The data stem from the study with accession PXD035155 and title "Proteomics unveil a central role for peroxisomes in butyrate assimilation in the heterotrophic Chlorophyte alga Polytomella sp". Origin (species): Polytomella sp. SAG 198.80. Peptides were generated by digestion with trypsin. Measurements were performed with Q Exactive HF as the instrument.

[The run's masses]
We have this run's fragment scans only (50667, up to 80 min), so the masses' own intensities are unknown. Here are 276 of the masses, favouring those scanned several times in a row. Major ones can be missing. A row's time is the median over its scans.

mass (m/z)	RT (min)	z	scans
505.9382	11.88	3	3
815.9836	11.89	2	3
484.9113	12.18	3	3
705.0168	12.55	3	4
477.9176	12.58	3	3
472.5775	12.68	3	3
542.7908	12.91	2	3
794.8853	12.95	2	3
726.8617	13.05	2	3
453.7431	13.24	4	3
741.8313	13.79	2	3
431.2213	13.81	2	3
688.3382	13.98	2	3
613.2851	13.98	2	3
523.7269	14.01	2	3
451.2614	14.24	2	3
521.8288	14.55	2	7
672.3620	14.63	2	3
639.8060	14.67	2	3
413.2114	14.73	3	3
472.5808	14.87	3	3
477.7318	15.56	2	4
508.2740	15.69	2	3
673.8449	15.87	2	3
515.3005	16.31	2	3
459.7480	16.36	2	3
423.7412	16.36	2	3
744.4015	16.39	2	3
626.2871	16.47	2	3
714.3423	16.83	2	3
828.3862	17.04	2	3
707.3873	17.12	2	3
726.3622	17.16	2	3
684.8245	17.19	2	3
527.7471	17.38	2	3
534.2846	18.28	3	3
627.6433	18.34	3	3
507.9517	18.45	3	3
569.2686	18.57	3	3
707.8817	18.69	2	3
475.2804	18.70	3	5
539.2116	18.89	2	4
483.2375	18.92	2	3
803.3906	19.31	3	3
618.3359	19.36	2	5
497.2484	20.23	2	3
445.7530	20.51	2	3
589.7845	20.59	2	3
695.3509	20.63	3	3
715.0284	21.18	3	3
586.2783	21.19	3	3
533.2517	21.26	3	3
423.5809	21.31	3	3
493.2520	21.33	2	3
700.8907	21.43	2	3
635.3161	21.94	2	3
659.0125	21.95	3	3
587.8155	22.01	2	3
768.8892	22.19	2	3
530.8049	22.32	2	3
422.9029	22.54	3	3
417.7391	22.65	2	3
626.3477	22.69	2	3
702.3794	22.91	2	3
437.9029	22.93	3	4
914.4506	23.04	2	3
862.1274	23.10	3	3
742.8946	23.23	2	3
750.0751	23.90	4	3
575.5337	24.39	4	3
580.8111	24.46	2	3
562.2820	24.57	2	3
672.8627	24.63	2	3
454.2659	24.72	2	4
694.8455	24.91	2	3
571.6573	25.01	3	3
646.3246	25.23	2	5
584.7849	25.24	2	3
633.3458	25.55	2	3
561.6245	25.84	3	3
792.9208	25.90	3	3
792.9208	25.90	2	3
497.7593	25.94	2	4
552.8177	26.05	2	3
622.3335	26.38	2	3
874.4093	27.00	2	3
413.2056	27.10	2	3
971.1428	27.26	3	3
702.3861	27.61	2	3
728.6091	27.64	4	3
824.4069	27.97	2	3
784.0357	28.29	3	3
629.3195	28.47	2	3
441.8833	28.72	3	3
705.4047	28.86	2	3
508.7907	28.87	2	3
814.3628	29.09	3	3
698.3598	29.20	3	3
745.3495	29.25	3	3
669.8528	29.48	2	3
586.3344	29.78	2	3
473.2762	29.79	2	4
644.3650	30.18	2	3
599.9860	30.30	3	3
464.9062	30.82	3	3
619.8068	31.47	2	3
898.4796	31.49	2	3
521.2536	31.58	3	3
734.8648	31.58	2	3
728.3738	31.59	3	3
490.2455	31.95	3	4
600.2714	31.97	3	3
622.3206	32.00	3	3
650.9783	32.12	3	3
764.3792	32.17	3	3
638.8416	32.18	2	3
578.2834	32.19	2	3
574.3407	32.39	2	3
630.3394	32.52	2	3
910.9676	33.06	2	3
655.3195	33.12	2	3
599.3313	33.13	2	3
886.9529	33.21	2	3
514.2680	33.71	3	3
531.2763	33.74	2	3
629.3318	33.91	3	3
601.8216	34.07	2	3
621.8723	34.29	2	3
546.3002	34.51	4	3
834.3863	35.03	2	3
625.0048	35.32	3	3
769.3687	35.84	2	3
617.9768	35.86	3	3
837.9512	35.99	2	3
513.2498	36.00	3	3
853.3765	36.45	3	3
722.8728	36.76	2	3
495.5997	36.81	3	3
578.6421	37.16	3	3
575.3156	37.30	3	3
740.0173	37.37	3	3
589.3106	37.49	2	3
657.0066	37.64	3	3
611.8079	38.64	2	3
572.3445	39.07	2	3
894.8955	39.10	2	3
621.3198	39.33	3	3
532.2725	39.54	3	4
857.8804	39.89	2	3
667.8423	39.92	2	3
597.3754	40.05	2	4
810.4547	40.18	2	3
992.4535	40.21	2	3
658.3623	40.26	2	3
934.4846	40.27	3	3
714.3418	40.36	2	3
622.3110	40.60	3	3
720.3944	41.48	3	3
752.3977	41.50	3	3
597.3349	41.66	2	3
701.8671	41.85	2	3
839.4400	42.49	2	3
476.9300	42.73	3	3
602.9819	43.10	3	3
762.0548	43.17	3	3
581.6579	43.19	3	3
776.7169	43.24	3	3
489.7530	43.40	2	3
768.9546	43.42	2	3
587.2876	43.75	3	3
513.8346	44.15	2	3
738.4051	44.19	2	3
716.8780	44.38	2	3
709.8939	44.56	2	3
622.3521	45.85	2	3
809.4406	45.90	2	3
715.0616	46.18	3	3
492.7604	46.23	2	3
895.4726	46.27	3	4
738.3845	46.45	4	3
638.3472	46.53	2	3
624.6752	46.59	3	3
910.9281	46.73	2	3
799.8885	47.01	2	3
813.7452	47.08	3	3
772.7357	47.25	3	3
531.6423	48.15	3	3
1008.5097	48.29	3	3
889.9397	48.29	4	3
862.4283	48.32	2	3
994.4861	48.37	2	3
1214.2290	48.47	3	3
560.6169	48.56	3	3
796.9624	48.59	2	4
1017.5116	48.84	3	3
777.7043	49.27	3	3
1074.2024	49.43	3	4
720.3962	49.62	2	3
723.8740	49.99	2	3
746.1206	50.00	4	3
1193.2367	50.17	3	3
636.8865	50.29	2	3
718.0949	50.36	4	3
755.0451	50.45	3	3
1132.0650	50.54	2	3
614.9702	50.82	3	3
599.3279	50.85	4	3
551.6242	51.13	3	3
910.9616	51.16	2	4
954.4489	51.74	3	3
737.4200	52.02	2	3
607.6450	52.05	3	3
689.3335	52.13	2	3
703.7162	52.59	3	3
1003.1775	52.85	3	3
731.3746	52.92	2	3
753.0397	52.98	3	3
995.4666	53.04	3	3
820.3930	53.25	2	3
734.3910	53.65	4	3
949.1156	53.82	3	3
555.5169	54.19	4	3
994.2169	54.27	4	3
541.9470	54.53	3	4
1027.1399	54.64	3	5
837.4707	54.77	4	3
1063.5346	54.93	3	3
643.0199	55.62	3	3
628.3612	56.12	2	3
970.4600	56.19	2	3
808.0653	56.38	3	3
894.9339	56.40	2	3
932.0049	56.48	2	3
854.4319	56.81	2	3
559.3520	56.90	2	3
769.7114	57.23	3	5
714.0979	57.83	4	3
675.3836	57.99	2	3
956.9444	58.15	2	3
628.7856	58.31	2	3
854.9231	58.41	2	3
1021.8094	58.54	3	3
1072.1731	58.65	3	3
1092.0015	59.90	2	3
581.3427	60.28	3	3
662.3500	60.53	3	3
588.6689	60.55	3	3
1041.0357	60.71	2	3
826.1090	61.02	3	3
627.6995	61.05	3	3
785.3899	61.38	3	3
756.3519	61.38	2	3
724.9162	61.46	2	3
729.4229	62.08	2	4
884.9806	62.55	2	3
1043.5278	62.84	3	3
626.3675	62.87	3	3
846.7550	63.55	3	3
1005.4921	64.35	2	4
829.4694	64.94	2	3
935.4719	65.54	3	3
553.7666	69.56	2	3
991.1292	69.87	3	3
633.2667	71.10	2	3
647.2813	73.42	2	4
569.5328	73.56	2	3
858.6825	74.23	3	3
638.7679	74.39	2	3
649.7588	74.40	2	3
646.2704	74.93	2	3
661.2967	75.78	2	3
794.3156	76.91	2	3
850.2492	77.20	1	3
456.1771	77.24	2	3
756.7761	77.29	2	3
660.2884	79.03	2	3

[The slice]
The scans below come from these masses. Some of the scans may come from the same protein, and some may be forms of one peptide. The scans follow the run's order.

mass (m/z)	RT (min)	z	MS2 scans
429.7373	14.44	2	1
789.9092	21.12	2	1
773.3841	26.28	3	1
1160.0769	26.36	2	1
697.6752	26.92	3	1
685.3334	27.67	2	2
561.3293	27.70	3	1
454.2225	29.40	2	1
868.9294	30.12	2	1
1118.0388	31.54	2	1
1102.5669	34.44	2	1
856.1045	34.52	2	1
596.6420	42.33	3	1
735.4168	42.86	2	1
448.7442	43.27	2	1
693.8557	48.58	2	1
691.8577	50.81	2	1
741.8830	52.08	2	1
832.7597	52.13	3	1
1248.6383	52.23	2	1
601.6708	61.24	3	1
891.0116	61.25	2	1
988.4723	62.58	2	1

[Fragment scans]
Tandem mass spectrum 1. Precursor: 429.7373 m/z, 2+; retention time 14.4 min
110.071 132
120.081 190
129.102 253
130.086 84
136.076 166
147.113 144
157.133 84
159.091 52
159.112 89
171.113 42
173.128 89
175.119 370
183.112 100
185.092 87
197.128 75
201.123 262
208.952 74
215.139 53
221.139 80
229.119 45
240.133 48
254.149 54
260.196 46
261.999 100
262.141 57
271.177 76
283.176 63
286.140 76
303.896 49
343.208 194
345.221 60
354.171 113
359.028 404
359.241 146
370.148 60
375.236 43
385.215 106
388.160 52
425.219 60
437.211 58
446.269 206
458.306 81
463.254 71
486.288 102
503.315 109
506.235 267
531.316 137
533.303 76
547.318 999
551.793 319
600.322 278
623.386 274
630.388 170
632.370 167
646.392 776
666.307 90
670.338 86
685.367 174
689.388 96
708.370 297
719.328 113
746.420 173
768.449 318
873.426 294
Assigned peaks:
ion	m/z
y1 +R	175.119
y3 +AI	359.241
y4 +S	446.269
y5 +T	547.318
y6 +V	646.392
y2-NH3	271.177
a2	185.092
Top hit: DPVTSAIR (98%)
Source protein: Brix domain-containing protein (PPAR00522_LOCUS14066, A0A7S0V488, Polytomella parva)

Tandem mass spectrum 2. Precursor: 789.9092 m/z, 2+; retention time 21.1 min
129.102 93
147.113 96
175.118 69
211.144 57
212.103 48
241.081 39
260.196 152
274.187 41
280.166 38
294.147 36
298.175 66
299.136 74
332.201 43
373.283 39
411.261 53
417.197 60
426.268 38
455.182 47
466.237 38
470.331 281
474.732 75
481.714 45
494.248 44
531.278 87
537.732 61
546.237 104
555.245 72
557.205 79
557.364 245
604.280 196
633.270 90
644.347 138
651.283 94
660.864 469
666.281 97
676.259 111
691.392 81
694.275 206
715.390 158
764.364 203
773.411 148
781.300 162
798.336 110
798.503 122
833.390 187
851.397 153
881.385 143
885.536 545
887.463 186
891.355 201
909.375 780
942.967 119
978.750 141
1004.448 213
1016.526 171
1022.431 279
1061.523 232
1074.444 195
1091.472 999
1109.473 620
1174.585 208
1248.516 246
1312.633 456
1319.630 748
Assigned peaks:
ion	m/z
y1 +K	147.113
y2 +I	260.196
y3 +L	373.283
y4 +P	470.331
y5 +S	557.364
y7 +QI	798.503
y8 +S	885.536
y12++	660.864
b6	694.275
b7 +S	781.300
b8 +Q	909.375
b8++	455.182
b9 +I	1022.431
b10 +S	1109.473
b10++	555.245
b12 +PL	1319.630
y1-H2O	129.102
b2-H2O	241.081
b6-H2O	676.259
b8-H2O	891.355
b9-H2O	1004.448
b10-H2O	1091.472
b10-H2O++	546.237
a6	666.281
internal PL	211.144
internal PN	212.103
internal ISP-H2O	280.166
internal ISP	298.175
internal PNS	299.136
internal ISPL	411.261
internal HSQI	466.237
internal PNSHSQ	651.283
Top hit: (ac)-SEPNSHSQISPLIK (99%)
Source protein: Uncharacterized protein (PPAR00522_LOCUS19407, A0A7S0VIY9, Polytomella parva)

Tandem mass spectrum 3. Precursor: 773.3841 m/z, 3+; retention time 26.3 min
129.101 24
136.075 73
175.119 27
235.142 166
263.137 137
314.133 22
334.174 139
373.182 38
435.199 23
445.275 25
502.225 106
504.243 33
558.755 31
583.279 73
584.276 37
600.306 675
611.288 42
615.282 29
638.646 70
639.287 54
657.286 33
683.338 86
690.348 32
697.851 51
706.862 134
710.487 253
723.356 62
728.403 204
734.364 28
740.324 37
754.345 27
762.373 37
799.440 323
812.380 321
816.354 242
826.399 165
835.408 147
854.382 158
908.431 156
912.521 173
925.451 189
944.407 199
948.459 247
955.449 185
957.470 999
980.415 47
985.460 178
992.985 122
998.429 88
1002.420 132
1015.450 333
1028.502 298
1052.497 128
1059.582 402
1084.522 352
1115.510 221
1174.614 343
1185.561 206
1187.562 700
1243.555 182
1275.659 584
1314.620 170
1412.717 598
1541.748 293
Assigned peaks:
ion	m/z
y1 +R	175.119
y6	600.306
y7 +K	728.403
y8 +A	799.440
y9 +L	912.521
y10 +F	1059.582
y11 +D	1174.614
y12 +T	1275.659
y13 +H	1412.717
y13++	706.862
y14 +E	1541.748
y15++ +Q	835.408
y17++ +PF	957.470
y18++ +A	992.985
y19++ +A	1028.502
b2 +YV	263.137
b3 +A	334.174
y6-NH3	583.279
y13-H2O++	697.851
y14-H2O++	762.373
y15-H2O++	826.399
y17-H2O++	948.459
a2	235.142
internal PFQ	373.182
internal PFQE	502.225
internal PFQEH	639.287
imm Y	136.075
Top hit: YVAAPFQEHTDFLAKPAAGER (99%)
Source protein: Small ribosomal subunit protein uS5 (PPAR00522_LOCUS13820, A0A7S0V6W1, Polytomella parva)

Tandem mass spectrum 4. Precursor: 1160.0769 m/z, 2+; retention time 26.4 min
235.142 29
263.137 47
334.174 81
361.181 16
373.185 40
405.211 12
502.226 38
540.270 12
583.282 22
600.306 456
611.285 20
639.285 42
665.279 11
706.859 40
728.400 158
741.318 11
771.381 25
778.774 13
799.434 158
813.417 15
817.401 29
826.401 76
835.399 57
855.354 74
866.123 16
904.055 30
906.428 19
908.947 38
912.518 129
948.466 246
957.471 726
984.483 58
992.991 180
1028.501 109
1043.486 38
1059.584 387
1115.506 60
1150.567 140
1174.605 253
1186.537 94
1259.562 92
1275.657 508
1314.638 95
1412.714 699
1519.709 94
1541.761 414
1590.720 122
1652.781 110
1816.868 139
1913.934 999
Assigned peaks:
ion	m/z
y3 +GER	361.181
y6 +PAA	600.306
y7 +K	728.400
y8 +A	799.434
y9 +L	912.518
y10 +F	1059.584
y11 +D	1174.605
y12 +T	1275.657
y13 +H	1412.714
y13++	706.859
y14 +E	1541.761
y14++	771.381
y16 +FQ	1816.868
y16++	908.947
y17 +P	1913.934
y17++	957.471
y18++ +A	992.991
y19++ +A	1028.501
b2 +YV	263.137
b3 +A	334.174
b4 +A	405.211
b8	906.428
b9 +H	1043.486
b11 +TD	1259.562
b13 +FL	1519.709
y6-NH3	583.282
y15-NH3	1652.781
y15-H2O++	826.401
y17-H2O++	948.466
y18-NH3++	984.483
a2	235.142
p-H2O++	1150.567
internal PFQ	373.185
internal PFQE	502.226
internal PFQEH	639.285
Top hit: YVAAPFQEHTDFLAKPAAGER with an M+1 precursor (99%)
Source protein: Small ribosomal subunit protein uS5 (PPAR00522_LOCUS13820, A0A7S0V6W1, Polytomella parva)

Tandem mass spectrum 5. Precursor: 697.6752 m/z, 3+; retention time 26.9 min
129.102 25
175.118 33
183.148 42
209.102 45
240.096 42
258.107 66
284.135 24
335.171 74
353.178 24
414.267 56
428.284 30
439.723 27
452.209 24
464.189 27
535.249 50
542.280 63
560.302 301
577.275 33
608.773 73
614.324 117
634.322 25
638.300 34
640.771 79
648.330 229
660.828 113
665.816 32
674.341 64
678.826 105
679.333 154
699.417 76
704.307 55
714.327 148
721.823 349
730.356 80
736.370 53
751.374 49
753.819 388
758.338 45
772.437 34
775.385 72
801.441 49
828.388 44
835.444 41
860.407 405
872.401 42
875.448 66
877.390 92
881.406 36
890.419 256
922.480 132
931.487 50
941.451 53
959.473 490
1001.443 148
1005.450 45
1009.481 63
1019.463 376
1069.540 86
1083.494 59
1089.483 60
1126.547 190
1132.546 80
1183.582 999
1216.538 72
Assigned peaks:
ion	m/z
y5	560.302
y6 +N	674.341
y7 +T	775.385
y8 +D	890.419
y9 +E	1019.463
y10 +I	1132.546
b4	535.249
b5 +I	648.330
b7 +PD	860.407
b8 +V	959.473
y1-H2O	129.102
y5-H2O	542.280
y8-H2O	872.401
y9-H2O	1001.443
b8-H2O	941.451
b10-H2O	1183.582
a8	931.487
Top hit: KQYDIPDVIEDTNPQTSK (99%)
Source protein: Cleft lip and palate associated transmembrane protein (PPAR00522_LOCUS17944, A0A7S0YSI7, Polytomella parva)
Probable co-eluting peptide: EQLPIPEGAM(ox)QYHLEC(cam)R/3 at m/z 696.32, with y1 175.118, b2 258.107, y3 464.189, y4 577.275, y5 714.327, y6 877.390, y7 1005.450

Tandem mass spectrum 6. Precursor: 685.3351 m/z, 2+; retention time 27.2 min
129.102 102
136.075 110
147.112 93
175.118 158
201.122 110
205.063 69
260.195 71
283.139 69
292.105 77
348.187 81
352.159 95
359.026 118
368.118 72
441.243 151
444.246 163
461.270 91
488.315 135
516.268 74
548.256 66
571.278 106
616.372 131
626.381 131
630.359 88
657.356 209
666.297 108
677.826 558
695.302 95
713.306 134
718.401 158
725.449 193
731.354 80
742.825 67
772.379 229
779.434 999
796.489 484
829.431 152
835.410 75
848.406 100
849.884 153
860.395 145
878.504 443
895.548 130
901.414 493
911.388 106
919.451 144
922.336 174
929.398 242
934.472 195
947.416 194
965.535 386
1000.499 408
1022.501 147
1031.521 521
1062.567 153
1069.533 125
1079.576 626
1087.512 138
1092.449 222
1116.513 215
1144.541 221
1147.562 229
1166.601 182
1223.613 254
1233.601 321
Assigned peaks:
ion	m/z
y1 +K	147.112
y2 +L	260.195
y5 +FSY	657.356
y6 +D	772.379
y7 +E	901.414
y8 +V	1000.499
y9 +S	1087.512
y10 +G	1144.541
b3 +KN(-nh3)G	283.139
b7	713.306
b9 +FS	947.416
y1-H2O	129.102
y9-H2O	1069.533
b4-H2O	352.159
b7-H2O	695.302
b9-H2O	929.398
b10-H2O	1092.449
imm Y	136.075
Top hit: KN(-nh3)GSVEDFSYLK (75%) / something else (25%)
Source protein: Uncharacterized protein (PPAR00522_LOCUS16371, A0A7S0VCD2, Polytomella parva), if the peptide is right

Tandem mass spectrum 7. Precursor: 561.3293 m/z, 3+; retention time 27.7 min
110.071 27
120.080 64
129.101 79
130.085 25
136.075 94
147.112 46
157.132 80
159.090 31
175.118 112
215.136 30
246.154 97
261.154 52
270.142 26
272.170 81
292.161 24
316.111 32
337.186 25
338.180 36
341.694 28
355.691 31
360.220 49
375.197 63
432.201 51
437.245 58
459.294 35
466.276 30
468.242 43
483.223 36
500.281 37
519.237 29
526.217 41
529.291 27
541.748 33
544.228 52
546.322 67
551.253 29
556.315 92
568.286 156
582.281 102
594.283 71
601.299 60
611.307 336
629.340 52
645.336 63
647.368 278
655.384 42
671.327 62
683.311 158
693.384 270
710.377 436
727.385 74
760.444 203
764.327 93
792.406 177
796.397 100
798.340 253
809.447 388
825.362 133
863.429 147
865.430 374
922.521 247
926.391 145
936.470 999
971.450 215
Assigned peaks:
ion	m/z
y1 +K	147.112
y2 +N	261.154
y3 +V	360.220
y4 +V	459.294
y5 +S	546.322
y6 +T	647.368
y7 +L	760.444
b5	611.307
b6 +V	710.377
b6++	355.691
b7 +V	809.447
b8 +L	922.521
y1-H2O	129.101
y1-NH3	130.085
y5-NH3	529.291
y12-H2O++	655.384
b3-H2O	337.186
b5-NH3	594.283
b7-NH3	792.406
internal PEQQV	582.281
Top hit: KPEQQVVLLTSVVNK (99%)
Source protein: CCAAT-binding factor domain-containing protein (PPAR00522_LOCUS20673, A0A7S0VLX7, Polytomella parva)
Probable co-eluting peptide: KQWIVTGADDMYVR/3 at m/z 561.28, with y1 175.118, y3 437.245, y4 568.286, y5 683.311, y6 798.340, y8 926.391

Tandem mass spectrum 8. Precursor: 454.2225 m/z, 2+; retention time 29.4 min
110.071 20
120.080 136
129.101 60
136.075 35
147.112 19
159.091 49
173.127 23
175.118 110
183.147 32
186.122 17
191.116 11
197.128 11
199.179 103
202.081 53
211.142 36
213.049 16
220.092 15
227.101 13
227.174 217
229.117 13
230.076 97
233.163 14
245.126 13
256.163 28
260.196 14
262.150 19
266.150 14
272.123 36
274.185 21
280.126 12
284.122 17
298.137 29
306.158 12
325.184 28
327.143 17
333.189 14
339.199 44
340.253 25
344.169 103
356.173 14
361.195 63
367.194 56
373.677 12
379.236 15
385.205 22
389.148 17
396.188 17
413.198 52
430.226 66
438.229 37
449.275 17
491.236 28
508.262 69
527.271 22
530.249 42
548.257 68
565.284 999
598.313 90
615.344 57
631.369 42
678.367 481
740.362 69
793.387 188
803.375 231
Assigned peaks:
ion	m/z
y1 +R	175.118
y2 +W	361.195
y3 +F	508.262
y4 +G	565.284
y5 +I	678.367
y6 +D	793.387
b2 +ND	230.076
y2-NH3	344.169
y3-NH3	491.236
y4-NH3	548.257
b2-NH3	213.049
a2	202.081
internal DI	229.117
imm F	120.080
imm W	159.091
Top hit: NDIGFWR (99%)
Source protein: Cleft lip and palate associated transmembrane protein (PPAR00522_LOCUS17944, A0A7S0YSI7, Polytomella parva)

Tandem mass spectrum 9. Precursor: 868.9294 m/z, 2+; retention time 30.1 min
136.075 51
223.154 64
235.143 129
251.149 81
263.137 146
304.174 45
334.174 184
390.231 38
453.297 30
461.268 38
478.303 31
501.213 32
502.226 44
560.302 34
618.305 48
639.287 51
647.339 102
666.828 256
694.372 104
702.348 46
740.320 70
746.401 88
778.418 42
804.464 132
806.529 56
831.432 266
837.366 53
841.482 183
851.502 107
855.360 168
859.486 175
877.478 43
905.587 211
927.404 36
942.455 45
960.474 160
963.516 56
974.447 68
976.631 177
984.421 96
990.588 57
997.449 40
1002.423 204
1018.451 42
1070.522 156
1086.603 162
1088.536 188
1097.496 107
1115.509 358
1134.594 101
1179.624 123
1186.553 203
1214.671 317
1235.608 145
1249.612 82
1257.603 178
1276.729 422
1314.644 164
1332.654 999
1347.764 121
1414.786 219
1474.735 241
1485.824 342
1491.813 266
Relative to scan 3, this peptide measures about 581.29 Da lighter. Shared peaks include scan 3's b2 and b3. Moved by the same mass, divided by the ion's charge: scan 3's y10 to 478.303 (y4 here), y12 to 694.372 (y6 here), y13 to 831.432 (y7 here), y14 to 960.474 (y8 here), y17++ to 666.828 (y11++ here).
Assigned peaks:
ion	m/z
y4	478.303
y6 +TD	694.372
y7 +H	831.432
y8 +E	960.474
y9 +Q	1088.536
y10 +F	1235.608
y10++	618.305
y11 +P	1332.654
y11++	666.828
y12++ +A	702.348
y13 +A	1474.735
b2 +YV	263.137
b3 +A	334.174
y4-NH3	461.268
y8-H2O	942.455
y9-H2O	1070.522
y11-H2O	1314.644
a2	235.143
internal PFQE	502.226
internal PFQEH	639.287
imm Y	136.075
Top hit: YVAAPFQEHTDFLAK (99%)
Source protein: Small ribosomal subunit protein uS5 (PPAR00522_LOCUS13820, A0A7S0V6W1, Polytomella parva)

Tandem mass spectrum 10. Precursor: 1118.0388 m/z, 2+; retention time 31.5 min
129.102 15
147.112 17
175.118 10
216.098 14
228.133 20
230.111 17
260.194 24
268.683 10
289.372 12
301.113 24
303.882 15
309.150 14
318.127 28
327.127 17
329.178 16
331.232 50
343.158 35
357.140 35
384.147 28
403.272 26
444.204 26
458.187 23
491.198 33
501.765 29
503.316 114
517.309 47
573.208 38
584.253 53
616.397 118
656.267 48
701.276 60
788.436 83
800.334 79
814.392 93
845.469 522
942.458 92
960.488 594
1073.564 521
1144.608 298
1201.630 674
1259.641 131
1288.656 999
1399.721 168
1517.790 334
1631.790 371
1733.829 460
Assigned peaks:
ion	m/z
y1 +K	147.112
y2 +L	260.194
y3 +A	331.232
y5 +TA	503.316
y6 +L	616.397
y8 +GD	788.436
y9 +G	845.469
y10 +D	960.488
y11 +I	1073.564
y12 +A	1144.608
y13 +G	1201.630
y14 +S	1288.656
y16 +TQ	1517.790
y18 +TD	1733.829
b3 +GAV	228.133
b4 +D	343.158
y1-H2O	129.102
y15-NH3	1399.721
b7-H2O	584.253
b9-H2O	800.334
internal TQ	230.111
internal TTD	318.127
internal SGAI	329.178
Top hit: GAVDGTTDTQSGAIDGGDLTAALK with an M+1 precursor (99%)
Source protein: Brix domain-containing protein (PPAR00522_LOCUS14066, A0A7S0V488, Polytomella parva)

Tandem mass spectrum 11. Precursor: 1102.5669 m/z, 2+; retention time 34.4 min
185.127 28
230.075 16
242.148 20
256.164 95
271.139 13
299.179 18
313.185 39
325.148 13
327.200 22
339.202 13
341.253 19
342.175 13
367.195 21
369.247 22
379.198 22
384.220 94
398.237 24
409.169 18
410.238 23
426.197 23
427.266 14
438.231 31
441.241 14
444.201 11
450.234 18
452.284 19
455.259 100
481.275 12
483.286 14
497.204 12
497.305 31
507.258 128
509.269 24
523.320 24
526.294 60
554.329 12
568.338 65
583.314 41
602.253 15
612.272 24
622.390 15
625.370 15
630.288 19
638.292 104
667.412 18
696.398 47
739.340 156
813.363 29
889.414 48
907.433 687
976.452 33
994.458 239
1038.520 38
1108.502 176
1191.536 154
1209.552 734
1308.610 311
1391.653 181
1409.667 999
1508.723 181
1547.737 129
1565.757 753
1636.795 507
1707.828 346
Assigned peaks: nothing assigned
Top hit: no reliable match

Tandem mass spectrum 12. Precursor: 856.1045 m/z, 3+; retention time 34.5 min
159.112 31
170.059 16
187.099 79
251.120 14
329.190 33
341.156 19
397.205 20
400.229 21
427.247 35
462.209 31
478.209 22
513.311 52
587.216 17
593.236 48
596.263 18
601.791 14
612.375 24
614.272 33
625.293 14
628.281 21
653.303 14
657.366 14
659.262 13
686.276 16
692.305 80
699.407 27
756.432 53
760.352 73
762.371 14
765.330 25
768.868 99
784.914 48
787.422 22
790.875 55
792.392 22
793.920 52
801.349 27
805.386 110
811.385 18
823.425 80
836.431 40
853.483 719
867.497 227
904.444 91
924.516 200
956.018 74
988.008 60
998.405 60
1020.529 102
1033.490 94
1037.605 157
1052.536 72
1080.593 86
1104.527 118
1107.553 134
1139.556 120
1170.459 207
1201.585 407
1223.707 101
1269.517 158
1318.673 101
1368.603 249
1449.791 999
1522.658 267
Assigned peaks: nothing assigned
Top hit: none found

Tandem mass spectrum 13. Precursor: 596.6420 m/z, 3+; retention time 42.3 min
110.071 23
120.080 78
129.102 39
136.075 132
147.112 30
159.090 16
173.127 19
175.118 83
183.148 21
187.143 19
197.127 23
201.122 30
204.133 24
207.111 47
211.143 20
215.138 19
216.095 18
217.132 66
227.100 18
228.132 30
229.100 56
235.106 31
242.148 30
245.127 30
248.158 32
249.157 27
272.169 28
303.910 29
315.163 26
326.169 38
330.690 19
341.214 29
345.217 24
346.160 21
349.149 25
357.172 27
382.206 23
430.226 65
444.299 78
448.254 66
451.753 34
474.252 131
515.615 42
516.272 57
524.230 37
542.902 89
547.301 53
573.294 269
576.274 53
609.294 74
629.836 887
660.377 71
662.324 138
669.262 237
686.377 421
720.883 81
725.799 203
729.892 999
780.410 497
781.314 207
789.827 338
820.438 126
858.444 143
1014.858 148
Assigned peaks:
ion	m/z
y1 +R	175.118
y3 +IR	444.299
y5 +TD	660.377
y5++	330.690
y7++ +LE	451.753
y8++ +E	516.272
y9++ +N	573.294
y10++ +L	629.836
y11++ +I	686.377
y12++ +S	729.892
y13++ +T	780.410
y12-H2O++	720.883
internal SI-CO	173.127
internal SI	201.122
internal NT	216.095
internal LN	228.132
internal ILN	341.214
internal LNE	357.172
Top hit: GGNTSILNELETDIRR (99%)
Source protein: Brix domain-containing protein (PPAR00522_LOCUS14066, A0A7S0V488, Polytomella parva)

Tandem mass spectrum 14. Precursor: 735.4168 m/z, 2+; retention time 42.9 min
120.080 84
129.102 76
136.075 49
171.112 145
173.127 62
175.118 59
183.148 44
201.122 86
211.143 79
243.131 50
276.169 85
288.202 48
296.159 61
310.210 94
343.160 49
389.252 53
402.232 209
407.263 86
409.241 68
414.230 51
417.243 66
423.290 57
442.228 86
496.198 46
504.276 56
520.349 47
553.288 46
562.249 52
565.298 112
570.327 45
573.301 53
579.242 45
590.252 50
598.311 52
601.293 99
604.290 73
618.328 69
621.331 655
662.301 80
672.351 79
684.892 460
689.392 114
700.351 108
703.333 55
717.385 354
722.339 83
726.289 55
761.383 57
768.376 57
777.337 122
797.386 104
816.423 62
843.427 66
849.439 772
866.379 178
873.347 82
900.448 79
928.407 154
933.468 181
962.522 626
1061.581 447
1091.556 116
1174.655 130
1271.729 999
Assigned peaks:
ion	m/z
y4	417.243
y6 +GF	621.331
y8 +IN(deam)	849.439
y9 +I	962.522
y10 +V	1061.581
y12 +PL	1271.729
y13++ +P	684.892
b3 +TPP	296.159
b4 +L	409.241
y1-H2O	129.102
a2	171.112
internal PL-CO	183.148
internal PL	211.143
internal PLV	310.210
internal PPLV	407.263
internal PLVI	423.290
internal PPLVI	520.349
imm F	120.080
Top hit: TPPLVIIN(deam)GFGNVK (98%)
Source protein: Brix domain-containing protein (PPAR00522_LOCUS14066, A0A7S0V488, Polytomella parva)

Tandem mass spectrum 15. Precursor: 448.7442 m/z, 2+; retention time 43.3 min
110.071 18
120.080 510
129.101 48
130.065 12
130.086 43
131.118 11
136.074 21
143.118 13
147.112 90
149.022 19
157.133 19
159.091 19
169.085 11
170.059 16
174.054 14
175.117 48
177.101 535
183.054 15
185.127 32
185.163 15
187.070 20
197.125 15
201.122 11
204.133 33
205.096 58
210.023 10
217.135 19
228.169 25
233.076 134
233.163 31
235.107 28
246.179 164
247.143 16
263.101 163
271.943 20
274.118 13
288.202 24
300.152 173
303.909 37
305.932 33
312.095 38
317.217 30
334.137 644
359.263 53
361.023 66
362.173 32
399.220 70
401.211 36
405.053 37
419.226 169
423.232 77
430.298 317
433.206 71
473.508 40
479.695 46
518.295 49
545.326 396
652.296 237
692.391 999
Assigned peaks:
ion	m/z
y1 +K	147.112
y2 +V	246.179
y3 +L	359.263
y4 +A	430.298
y5 +D	545.326
y6 +F	692.391
b2 +GF	205.096
y1-H2O	129.101
y1-NH3	130.086
y2-H2O	228.169
a2	177.101
internal AL-CO	157.133
internal AL	185.127
internal DA	187.070
internal FD-CO	235.107
internal FD	263.101
internal DAL	300.152
internal FDA	334.137
internal DALV	399.220
imm F	120.080
Top hit: GFFDALVK (99%)
Source protein: Uncharacterized protein (PPAR00522_LOCUS19407, A0A7S0VIY9, Polytomella parva)

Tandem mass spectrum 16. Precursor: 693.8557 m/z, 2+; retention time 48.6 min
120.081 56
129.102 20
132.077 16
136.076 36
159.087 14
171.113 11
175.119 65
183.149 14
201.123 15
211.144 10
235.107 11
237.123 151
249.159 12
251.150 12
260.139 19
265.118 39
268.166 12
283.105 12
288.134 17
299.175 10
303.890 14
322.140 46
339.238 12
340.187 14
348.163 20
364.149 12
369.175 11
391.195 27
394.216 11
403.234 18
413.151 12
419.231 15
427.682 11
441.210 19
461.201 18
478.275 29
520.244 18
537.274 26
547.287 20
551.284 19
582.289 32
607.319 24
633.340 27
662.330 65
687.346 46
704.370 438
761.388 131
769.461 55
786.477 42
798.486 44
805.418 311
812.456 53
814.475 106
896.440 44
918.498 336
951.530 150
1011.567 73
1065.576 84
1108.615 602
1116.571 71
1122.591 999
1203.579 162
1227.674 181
Assigned peaks:
ion	m/z
y1 +R	175.119
y3 +LW(kyn)	478.275
y4 +E	607.319
y5 +P	704.370
y6 +T	805.418
y7 +L	918.498
y8 +F	1065.576
y9 +G	1122.591
b2 +TY	265.118
b3 +G	322.140
b5 +FL	582.289
y2-NH3	348.163
y5-NH3	687.346
a2	237.123
internal PEL	340.187
internal GFLT	419.231
imm F	120.081
imm Y	136.076
Top hit: TYGFLTPELW(kyn)R (90%)
Source protein: Small ribosomal subunit protein uS5 (PPAR00522_LOCUS13820, A0A7S0V6W1, Polytomella parva)

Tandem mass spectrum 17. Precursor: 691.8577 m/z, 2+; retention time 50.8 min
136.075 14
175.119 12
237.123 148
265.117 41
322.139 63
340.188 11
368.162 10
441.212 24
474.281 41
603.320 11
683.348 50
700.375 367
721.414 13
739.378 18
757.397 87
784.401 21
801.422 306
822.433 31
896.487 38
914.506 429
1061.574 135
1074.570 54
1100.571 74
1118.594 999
Against scan 16, the neutral mass is about 4.00 Da lighter. The peaks in common include that scan's b2, b3 and y1. Shifted by that mass: that scan's y3 to 474.281, y4 to 603.320, y5 to 700.375, y6 to 801.422, y7 to 914.506.
Assigned peaks:
ion	m/z
y1 +R	175.119
y3 +LW	474.281
y4 +E	603.320
y5 +P	700.375
y6 +T	801.422
y7 +L	914.506
y8 +F	1061.574
y9 +G	1118.594
b2 +TY	265.117
b3 +G	322.139
y6-NH3	784.401
a2	237.123
internal PEL	340.188
internal YGF	368.162
imm Y	136.075
Top hit: TYGFLTPELWR (99%)
Source protein: Small ribosomal subunit protein uS5 (PPAR00522_LOCUS13820, A0A7S0V6W1, Polytomella parva)

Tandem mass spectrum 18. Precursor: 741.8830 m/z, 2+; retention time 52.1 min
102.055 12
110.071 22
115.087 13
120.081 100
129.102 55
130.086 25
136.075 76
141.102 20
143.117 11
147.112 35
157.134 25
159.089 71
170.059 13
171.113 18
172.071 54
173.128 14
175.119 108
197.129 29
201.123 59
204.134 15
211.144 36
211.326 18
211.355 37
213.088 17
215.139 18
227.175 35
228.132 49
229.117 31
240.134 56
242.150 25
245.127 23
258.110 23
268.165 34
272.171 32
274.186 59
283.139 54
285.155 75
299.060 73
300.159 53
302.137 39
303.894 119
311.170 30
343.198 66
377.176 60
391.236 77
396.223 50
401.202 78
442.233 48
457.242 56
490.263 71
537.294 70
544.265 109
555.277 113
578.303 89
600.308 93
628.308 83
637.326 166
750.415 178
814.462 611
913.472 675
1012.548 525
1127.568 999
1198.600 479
Assigned peaks:
ion	m/z
y1 +R	175.119
y3 +SD	377.176
y4 +I	490.263
y5 +F	637.326
y6 +L	750.415
y7 +Y	913.472
y7++	457.242
y8 +V	1012.548
y9 +D	1127.568
y10 +A	1198.600
b2 +GN	172.071
b3 +L	285.155
y9-H2O++	555.277
internal IS-CO	173.128
internal IS	201.123
internal NL	228.132
imm F	120.081
imm Y	136.075
Top hit: GNLADVYLFISDR (99%)
Source protein: Cleft lip and palate associated transmembrane protein (PPAR00522_LOCUS17944, A0A7S0YSI7, Polytomella parva)

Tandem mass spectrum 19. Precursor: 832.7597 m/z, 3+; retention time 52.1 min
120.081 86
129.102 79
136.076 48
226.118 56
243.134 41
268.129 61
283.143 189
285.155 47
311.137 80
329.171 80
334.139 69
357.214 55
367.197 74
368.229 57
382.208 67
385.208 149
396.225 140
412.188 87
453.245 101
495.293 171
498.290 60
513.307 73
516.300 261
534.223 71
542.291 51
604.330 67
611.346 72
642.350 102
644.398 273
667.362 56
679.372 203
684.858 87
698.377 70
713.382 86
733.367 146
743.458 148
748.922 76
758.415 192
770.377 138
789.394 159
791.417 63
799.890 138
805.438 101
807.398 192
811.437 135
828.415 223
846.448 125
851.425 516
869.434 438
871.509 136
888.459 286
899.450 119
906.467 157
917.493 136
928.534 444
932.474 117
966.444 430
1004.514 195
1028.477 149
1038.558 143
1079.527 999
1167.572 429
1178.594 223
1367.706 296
Assigned peaks:
ion	m/z
y5	516.300
y6 +K	644.398
y7 +V	743.458
y9 +GA	871.509
y10 +G	928.534
b2 +FY	311.137
b3 +T	412.188
b7	807.398
b8 +V	906.467
y5-H2O	498.290
b7-H2O	789.394
b8-H2O	888.459
a2	283.143
internal GGAV	285.155
internal FAD	334.139
internal PQGLV	495.293
imm F	120.081
imm Y	136.076
Top hit: FYTPQGLVFADAEEGGAVKPSTVL (90%)
Source protein: NADP-dependent oxidoreductase domain-containing protein (PPAR00522_LOCUS21660, A0A7S0VKS4, Polytomella parva)
Probable co-eluting peptide: AAIELYSALESAVEAK/2 at m/z 832.94, with b4 385.208, y6 604.330, y7 733.367, y8 846.448, y9 917.493, y10 1004.514

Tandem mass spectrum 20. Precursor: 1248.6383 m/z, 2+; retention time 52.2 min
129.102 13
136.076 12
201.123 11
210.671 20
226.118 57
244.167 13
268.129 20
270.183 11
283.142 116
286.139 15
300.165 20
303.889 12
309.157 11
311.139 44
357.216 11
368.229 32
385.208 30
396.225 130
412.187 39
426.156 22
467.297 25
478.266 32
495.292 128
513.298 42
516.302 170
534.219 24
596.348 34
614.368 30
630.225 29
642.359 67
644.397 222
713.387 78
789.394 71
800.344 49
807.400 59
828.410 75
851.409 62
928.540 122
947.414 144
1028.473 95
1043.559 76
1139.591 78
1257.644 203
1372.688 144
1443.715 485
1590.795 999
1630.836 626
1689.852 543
Same neutral mass as scan 19, in a different charge state and at about the same time. The peaks in common include scan 19's b2, b3, b7, y5, y6 and y10.
Assigned peaks:
ion	m/z
y5	516.302
y6 +K	644.397
y10	928.540
y13 +AEE	1257.644
y14 +D	1372.688
y15 +A	1443.715
y16 +F	1590.795
y17 +V	1689.852
b2 +FY	311.139
b3 +T	412.187
b7	807.400
b7-H2O	789.394
a2	283.142
internal TV	201.123
internal PQ	226.118
internal PST-H2O	268.129
internal PST	286.139
internal PSTV	385.208
internal PQGL	396.225
internal PQGLV	495.292
internal PQGLVF	642.359
imm Y	136.076
Top hit: FYTPQGLVFADAEEGGAVKPSTVL (90%)
Source protein: NADP-dependent oxidoreductase domain-containing protein (PPAR00522_LOCUS21660, A0A7S0VKS4, Polytomella parva)

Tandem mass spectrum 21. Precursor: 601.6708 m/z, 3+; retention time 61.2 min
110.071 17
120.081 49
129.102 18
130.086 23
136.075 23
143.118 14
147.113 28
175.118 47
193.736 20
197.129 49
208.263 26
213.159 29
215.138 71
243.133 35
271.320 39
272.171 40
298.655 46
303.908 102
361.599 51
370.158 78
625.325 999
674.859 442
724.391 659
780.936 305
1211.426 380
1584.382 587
Assigned peaks:
ion	m/z
y1 +R	175.118
y12++	625.325
y13++ +V	674.859
y14++ +V	724.391
y15++ +L	780.936
b2 +EL	243.133
a2	215.138
internal VP	197.129
internal LV	213.159
Top hit: ELLVVPAVQAIVESTGR plus a sodium ion in place of a proton (+21.982 Da), site not determined (30%) / something else (70%)
Source protein: NADP-dependent oxidoreductase domain-containing protein (PPAR00522_LOCUS21660, A0A7S0VKS4, Polytomella parva), if the peptide is right

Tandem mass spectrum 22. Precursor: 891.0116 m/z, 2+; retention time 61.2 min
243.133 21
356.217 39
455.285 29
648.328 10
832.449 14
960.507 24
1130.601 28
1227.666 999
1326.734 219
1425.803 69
Assigned peaks:
ion	m/z
y6	648.328
y8 +AI	832.449
y9 +Q	960.507
y12 +PAV	1227.666
y13 +V	1326.734
y14 +V	1425.803
b2 +EL	243.133
b3 +L	356.217
b4 +V	455.285
Top hit: ELLVVPAVQAIVESTGR (99%)
Source protein: NADP-dependent oxidoreductase domain-containing protein (PPAR00522_LOCUS21660, A0A7S0VKS4, Polytomella parva)

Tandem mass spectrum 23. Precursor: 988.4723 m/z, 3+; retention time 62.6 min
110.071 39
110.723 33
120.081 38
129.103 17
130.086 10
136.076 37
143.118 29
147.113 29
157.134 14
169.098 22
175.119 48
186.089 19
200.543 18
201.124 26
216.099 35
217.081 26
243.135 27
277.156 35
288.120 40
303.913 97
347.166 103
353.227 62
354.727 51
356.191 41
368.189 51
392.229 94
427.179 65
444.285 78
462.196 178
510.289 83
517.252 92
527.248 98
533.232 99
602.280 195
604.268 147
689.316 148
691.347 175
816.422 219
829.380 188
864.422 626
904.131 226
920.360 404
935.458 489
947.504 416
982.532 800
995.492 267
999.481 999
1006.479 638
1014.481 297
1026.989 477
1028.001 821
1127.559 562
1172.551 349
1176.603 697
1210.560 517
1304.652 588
Assigned peaks:
ion	m/z
y1 +R	175.119
y3 +GD	347.166
y4 +N(deam)	462.196
y5 +A	533.232
y6 +A	604.268
y8 +FL	864.422
y9 +A	935.458
y12 +GLA	1176.603
y14 +GA	1304.652
b8	920.360
internal GAG	186.089
imm H	110.071
imm F	120.081
Top hit: HFDC(cam)TSATPAEESILGAGLAAFLAAN(deam)GDR (90%)
Source protein: NADP-dependent oxidoreductase domain-containing protein (PPAR00522_LOCUS21660, A0A7S0VKS4, Polytomella parva)

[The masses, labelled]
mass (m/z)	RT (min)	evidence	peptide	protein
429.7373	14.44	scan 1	DPVTSAIR	Brix domain-containing protein (A0A7S0V488)
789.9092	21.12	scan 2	(ac)-SEPNSHSQISPLIK	Uncharacterized protein (A0A7S0VIY9)
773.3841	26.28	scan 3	YVAAPFQEHTDFLAKPAAGER	Small ribosomal subunit protein uS5 (A0A7S0V6W1)
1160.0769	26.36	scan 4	YVAAPFQEHTDFLAKPAAGER with an M+1 precursor	Small ribosomal subunit protein uS5 (A0A7S0V6W1)
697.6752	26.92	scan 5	KQYDIPDVIEDTNPQTSK	Cleft lip and palate associated transmembrane protein (A0A7S0YSI7)
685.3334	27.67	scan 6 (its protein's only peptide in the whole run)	KN(-nh3)GSVEDFSYLK (uncertain)	Uncharacterized protein (A0A7S0VCD2), if the peptide is right (rests on one peptide)
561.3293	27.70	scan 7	KPEQQVVLLTSVVNK	CCAAT-binding factor domain-containing protein (A0A7S0VLX7)
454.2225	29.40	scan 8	NDIGFWR	Cleft lip and palate associated transmembrane protein (A0A7S0YSI7)
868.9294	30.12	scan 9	YVAAPFQEHTDFLAK	Small ribosomal subunit protein uS5 (A0A7S0V6W1)
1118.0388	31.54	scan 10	GAVDGTTDTQSGAIDGGDLTAALK with an M+1 precursor	Brix domain-containing protein (A0A7S0V488)
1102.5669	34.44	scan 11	unknown	-
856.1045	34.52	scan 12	unknown	-
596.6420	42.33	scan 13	GGNTSILNELETDIRR	Brix domain-containing protein (A0A7S0V488)
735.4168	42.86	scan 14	TPPLVIIN(deam)GFGNVK	Brix domain-containing protein (A0A7S0V488)
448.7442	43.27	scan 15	GFFDALVK	Uncharacterized protein (A0A7S0VIY9)
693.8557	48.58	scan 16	TYGFLTPELW(kyn)R	Small ribosomal subunit protein uS5 (A0A7S0V6W1)
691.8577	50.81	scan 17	TYGFLTPELWR	Small ribosomal subunit protein uS5 (A0A7S0V6W1)
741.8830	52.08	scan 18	GNLADVYLFISDR	Cleft lip and palate associated transmembrane protein (A0A7S0YSI7)
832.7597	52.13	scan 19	FYTPQGLVFADAEEGGAVKPSTVL	NADP-dependent oxidoreductase domain-containing protein (A0A7S0VKS4)
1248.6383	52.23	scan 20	FYTPQGLVFADAEEGGAVKPSTVL	NADP-dependent oxidoreductase domain-containing protein (A0A7S0VKS4)
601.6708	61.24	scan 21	ELLVVPAVQAIVESTGR, carrying a sodium ion in place of a proton (+21.982 Da) at an undetermined site (only a guess)	NADP-dependent oxidoreductase domain-containing protein (A0A7S0VKS4), if the peptide is right
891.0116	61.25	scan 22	ELLVVPAVQAIVESTGR	NADP-dependent oxidoreductase domain-containing protein (A0A7S0VKS4)
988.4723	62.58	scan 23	HFDC(cam)TSATPAEESILGAGLAAFLAAN(deam)GDR	NADP-dependent oxidoreductase domain-containing protein (A0A7S0VKS4)

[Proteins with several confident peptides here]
- Scans 1, 10, 13 and 14: 4 peptides of Brix domain-containing protein (PPAR00522_LOCUS14066, A0A7S0V488, Polytomella parva). These scans cover residues 34-49, 134-171 and 203-210 of its 442 residues.
- Scans 2 and 15: 2 peptides of Uncharacterized protein (PPAR00522_LOCUS19407, A0A7S0VIY9, Polytomella parva). These scans cover residues 2-15 and 251-258 of its 303 residues.
- Scans 3, 4, 9, 16 and 17: 3 peptides of Small ribosomal subunit protein uS5 (PPAR00522_LOCUS13820, A0A7S0V6W1, Polytomella parva). These scans cover residues 226-236 and 240-260 of its 267 residues.
- Scans 5, 8 and 18: 3 peptides of Cleft lip and palate associated transmembrane protein (PPAR00522_LOCUS17944, A0A7S0YSI7, Polytomella parva). These scans cover residues 49-66, 80-92 and 347-353 of its 620 residues.
- Scans 19, 20, 22 and 23: 3 peptides of NADP-dependent oxidoreductase domain-containing protein (PPAR00522_LOCUS21660, A0A7S0VKS4, Polytomella parva). These scans cover residues 126-154, 309-325 and 406-429 of its 429 residues. Scan 21 may belong here too.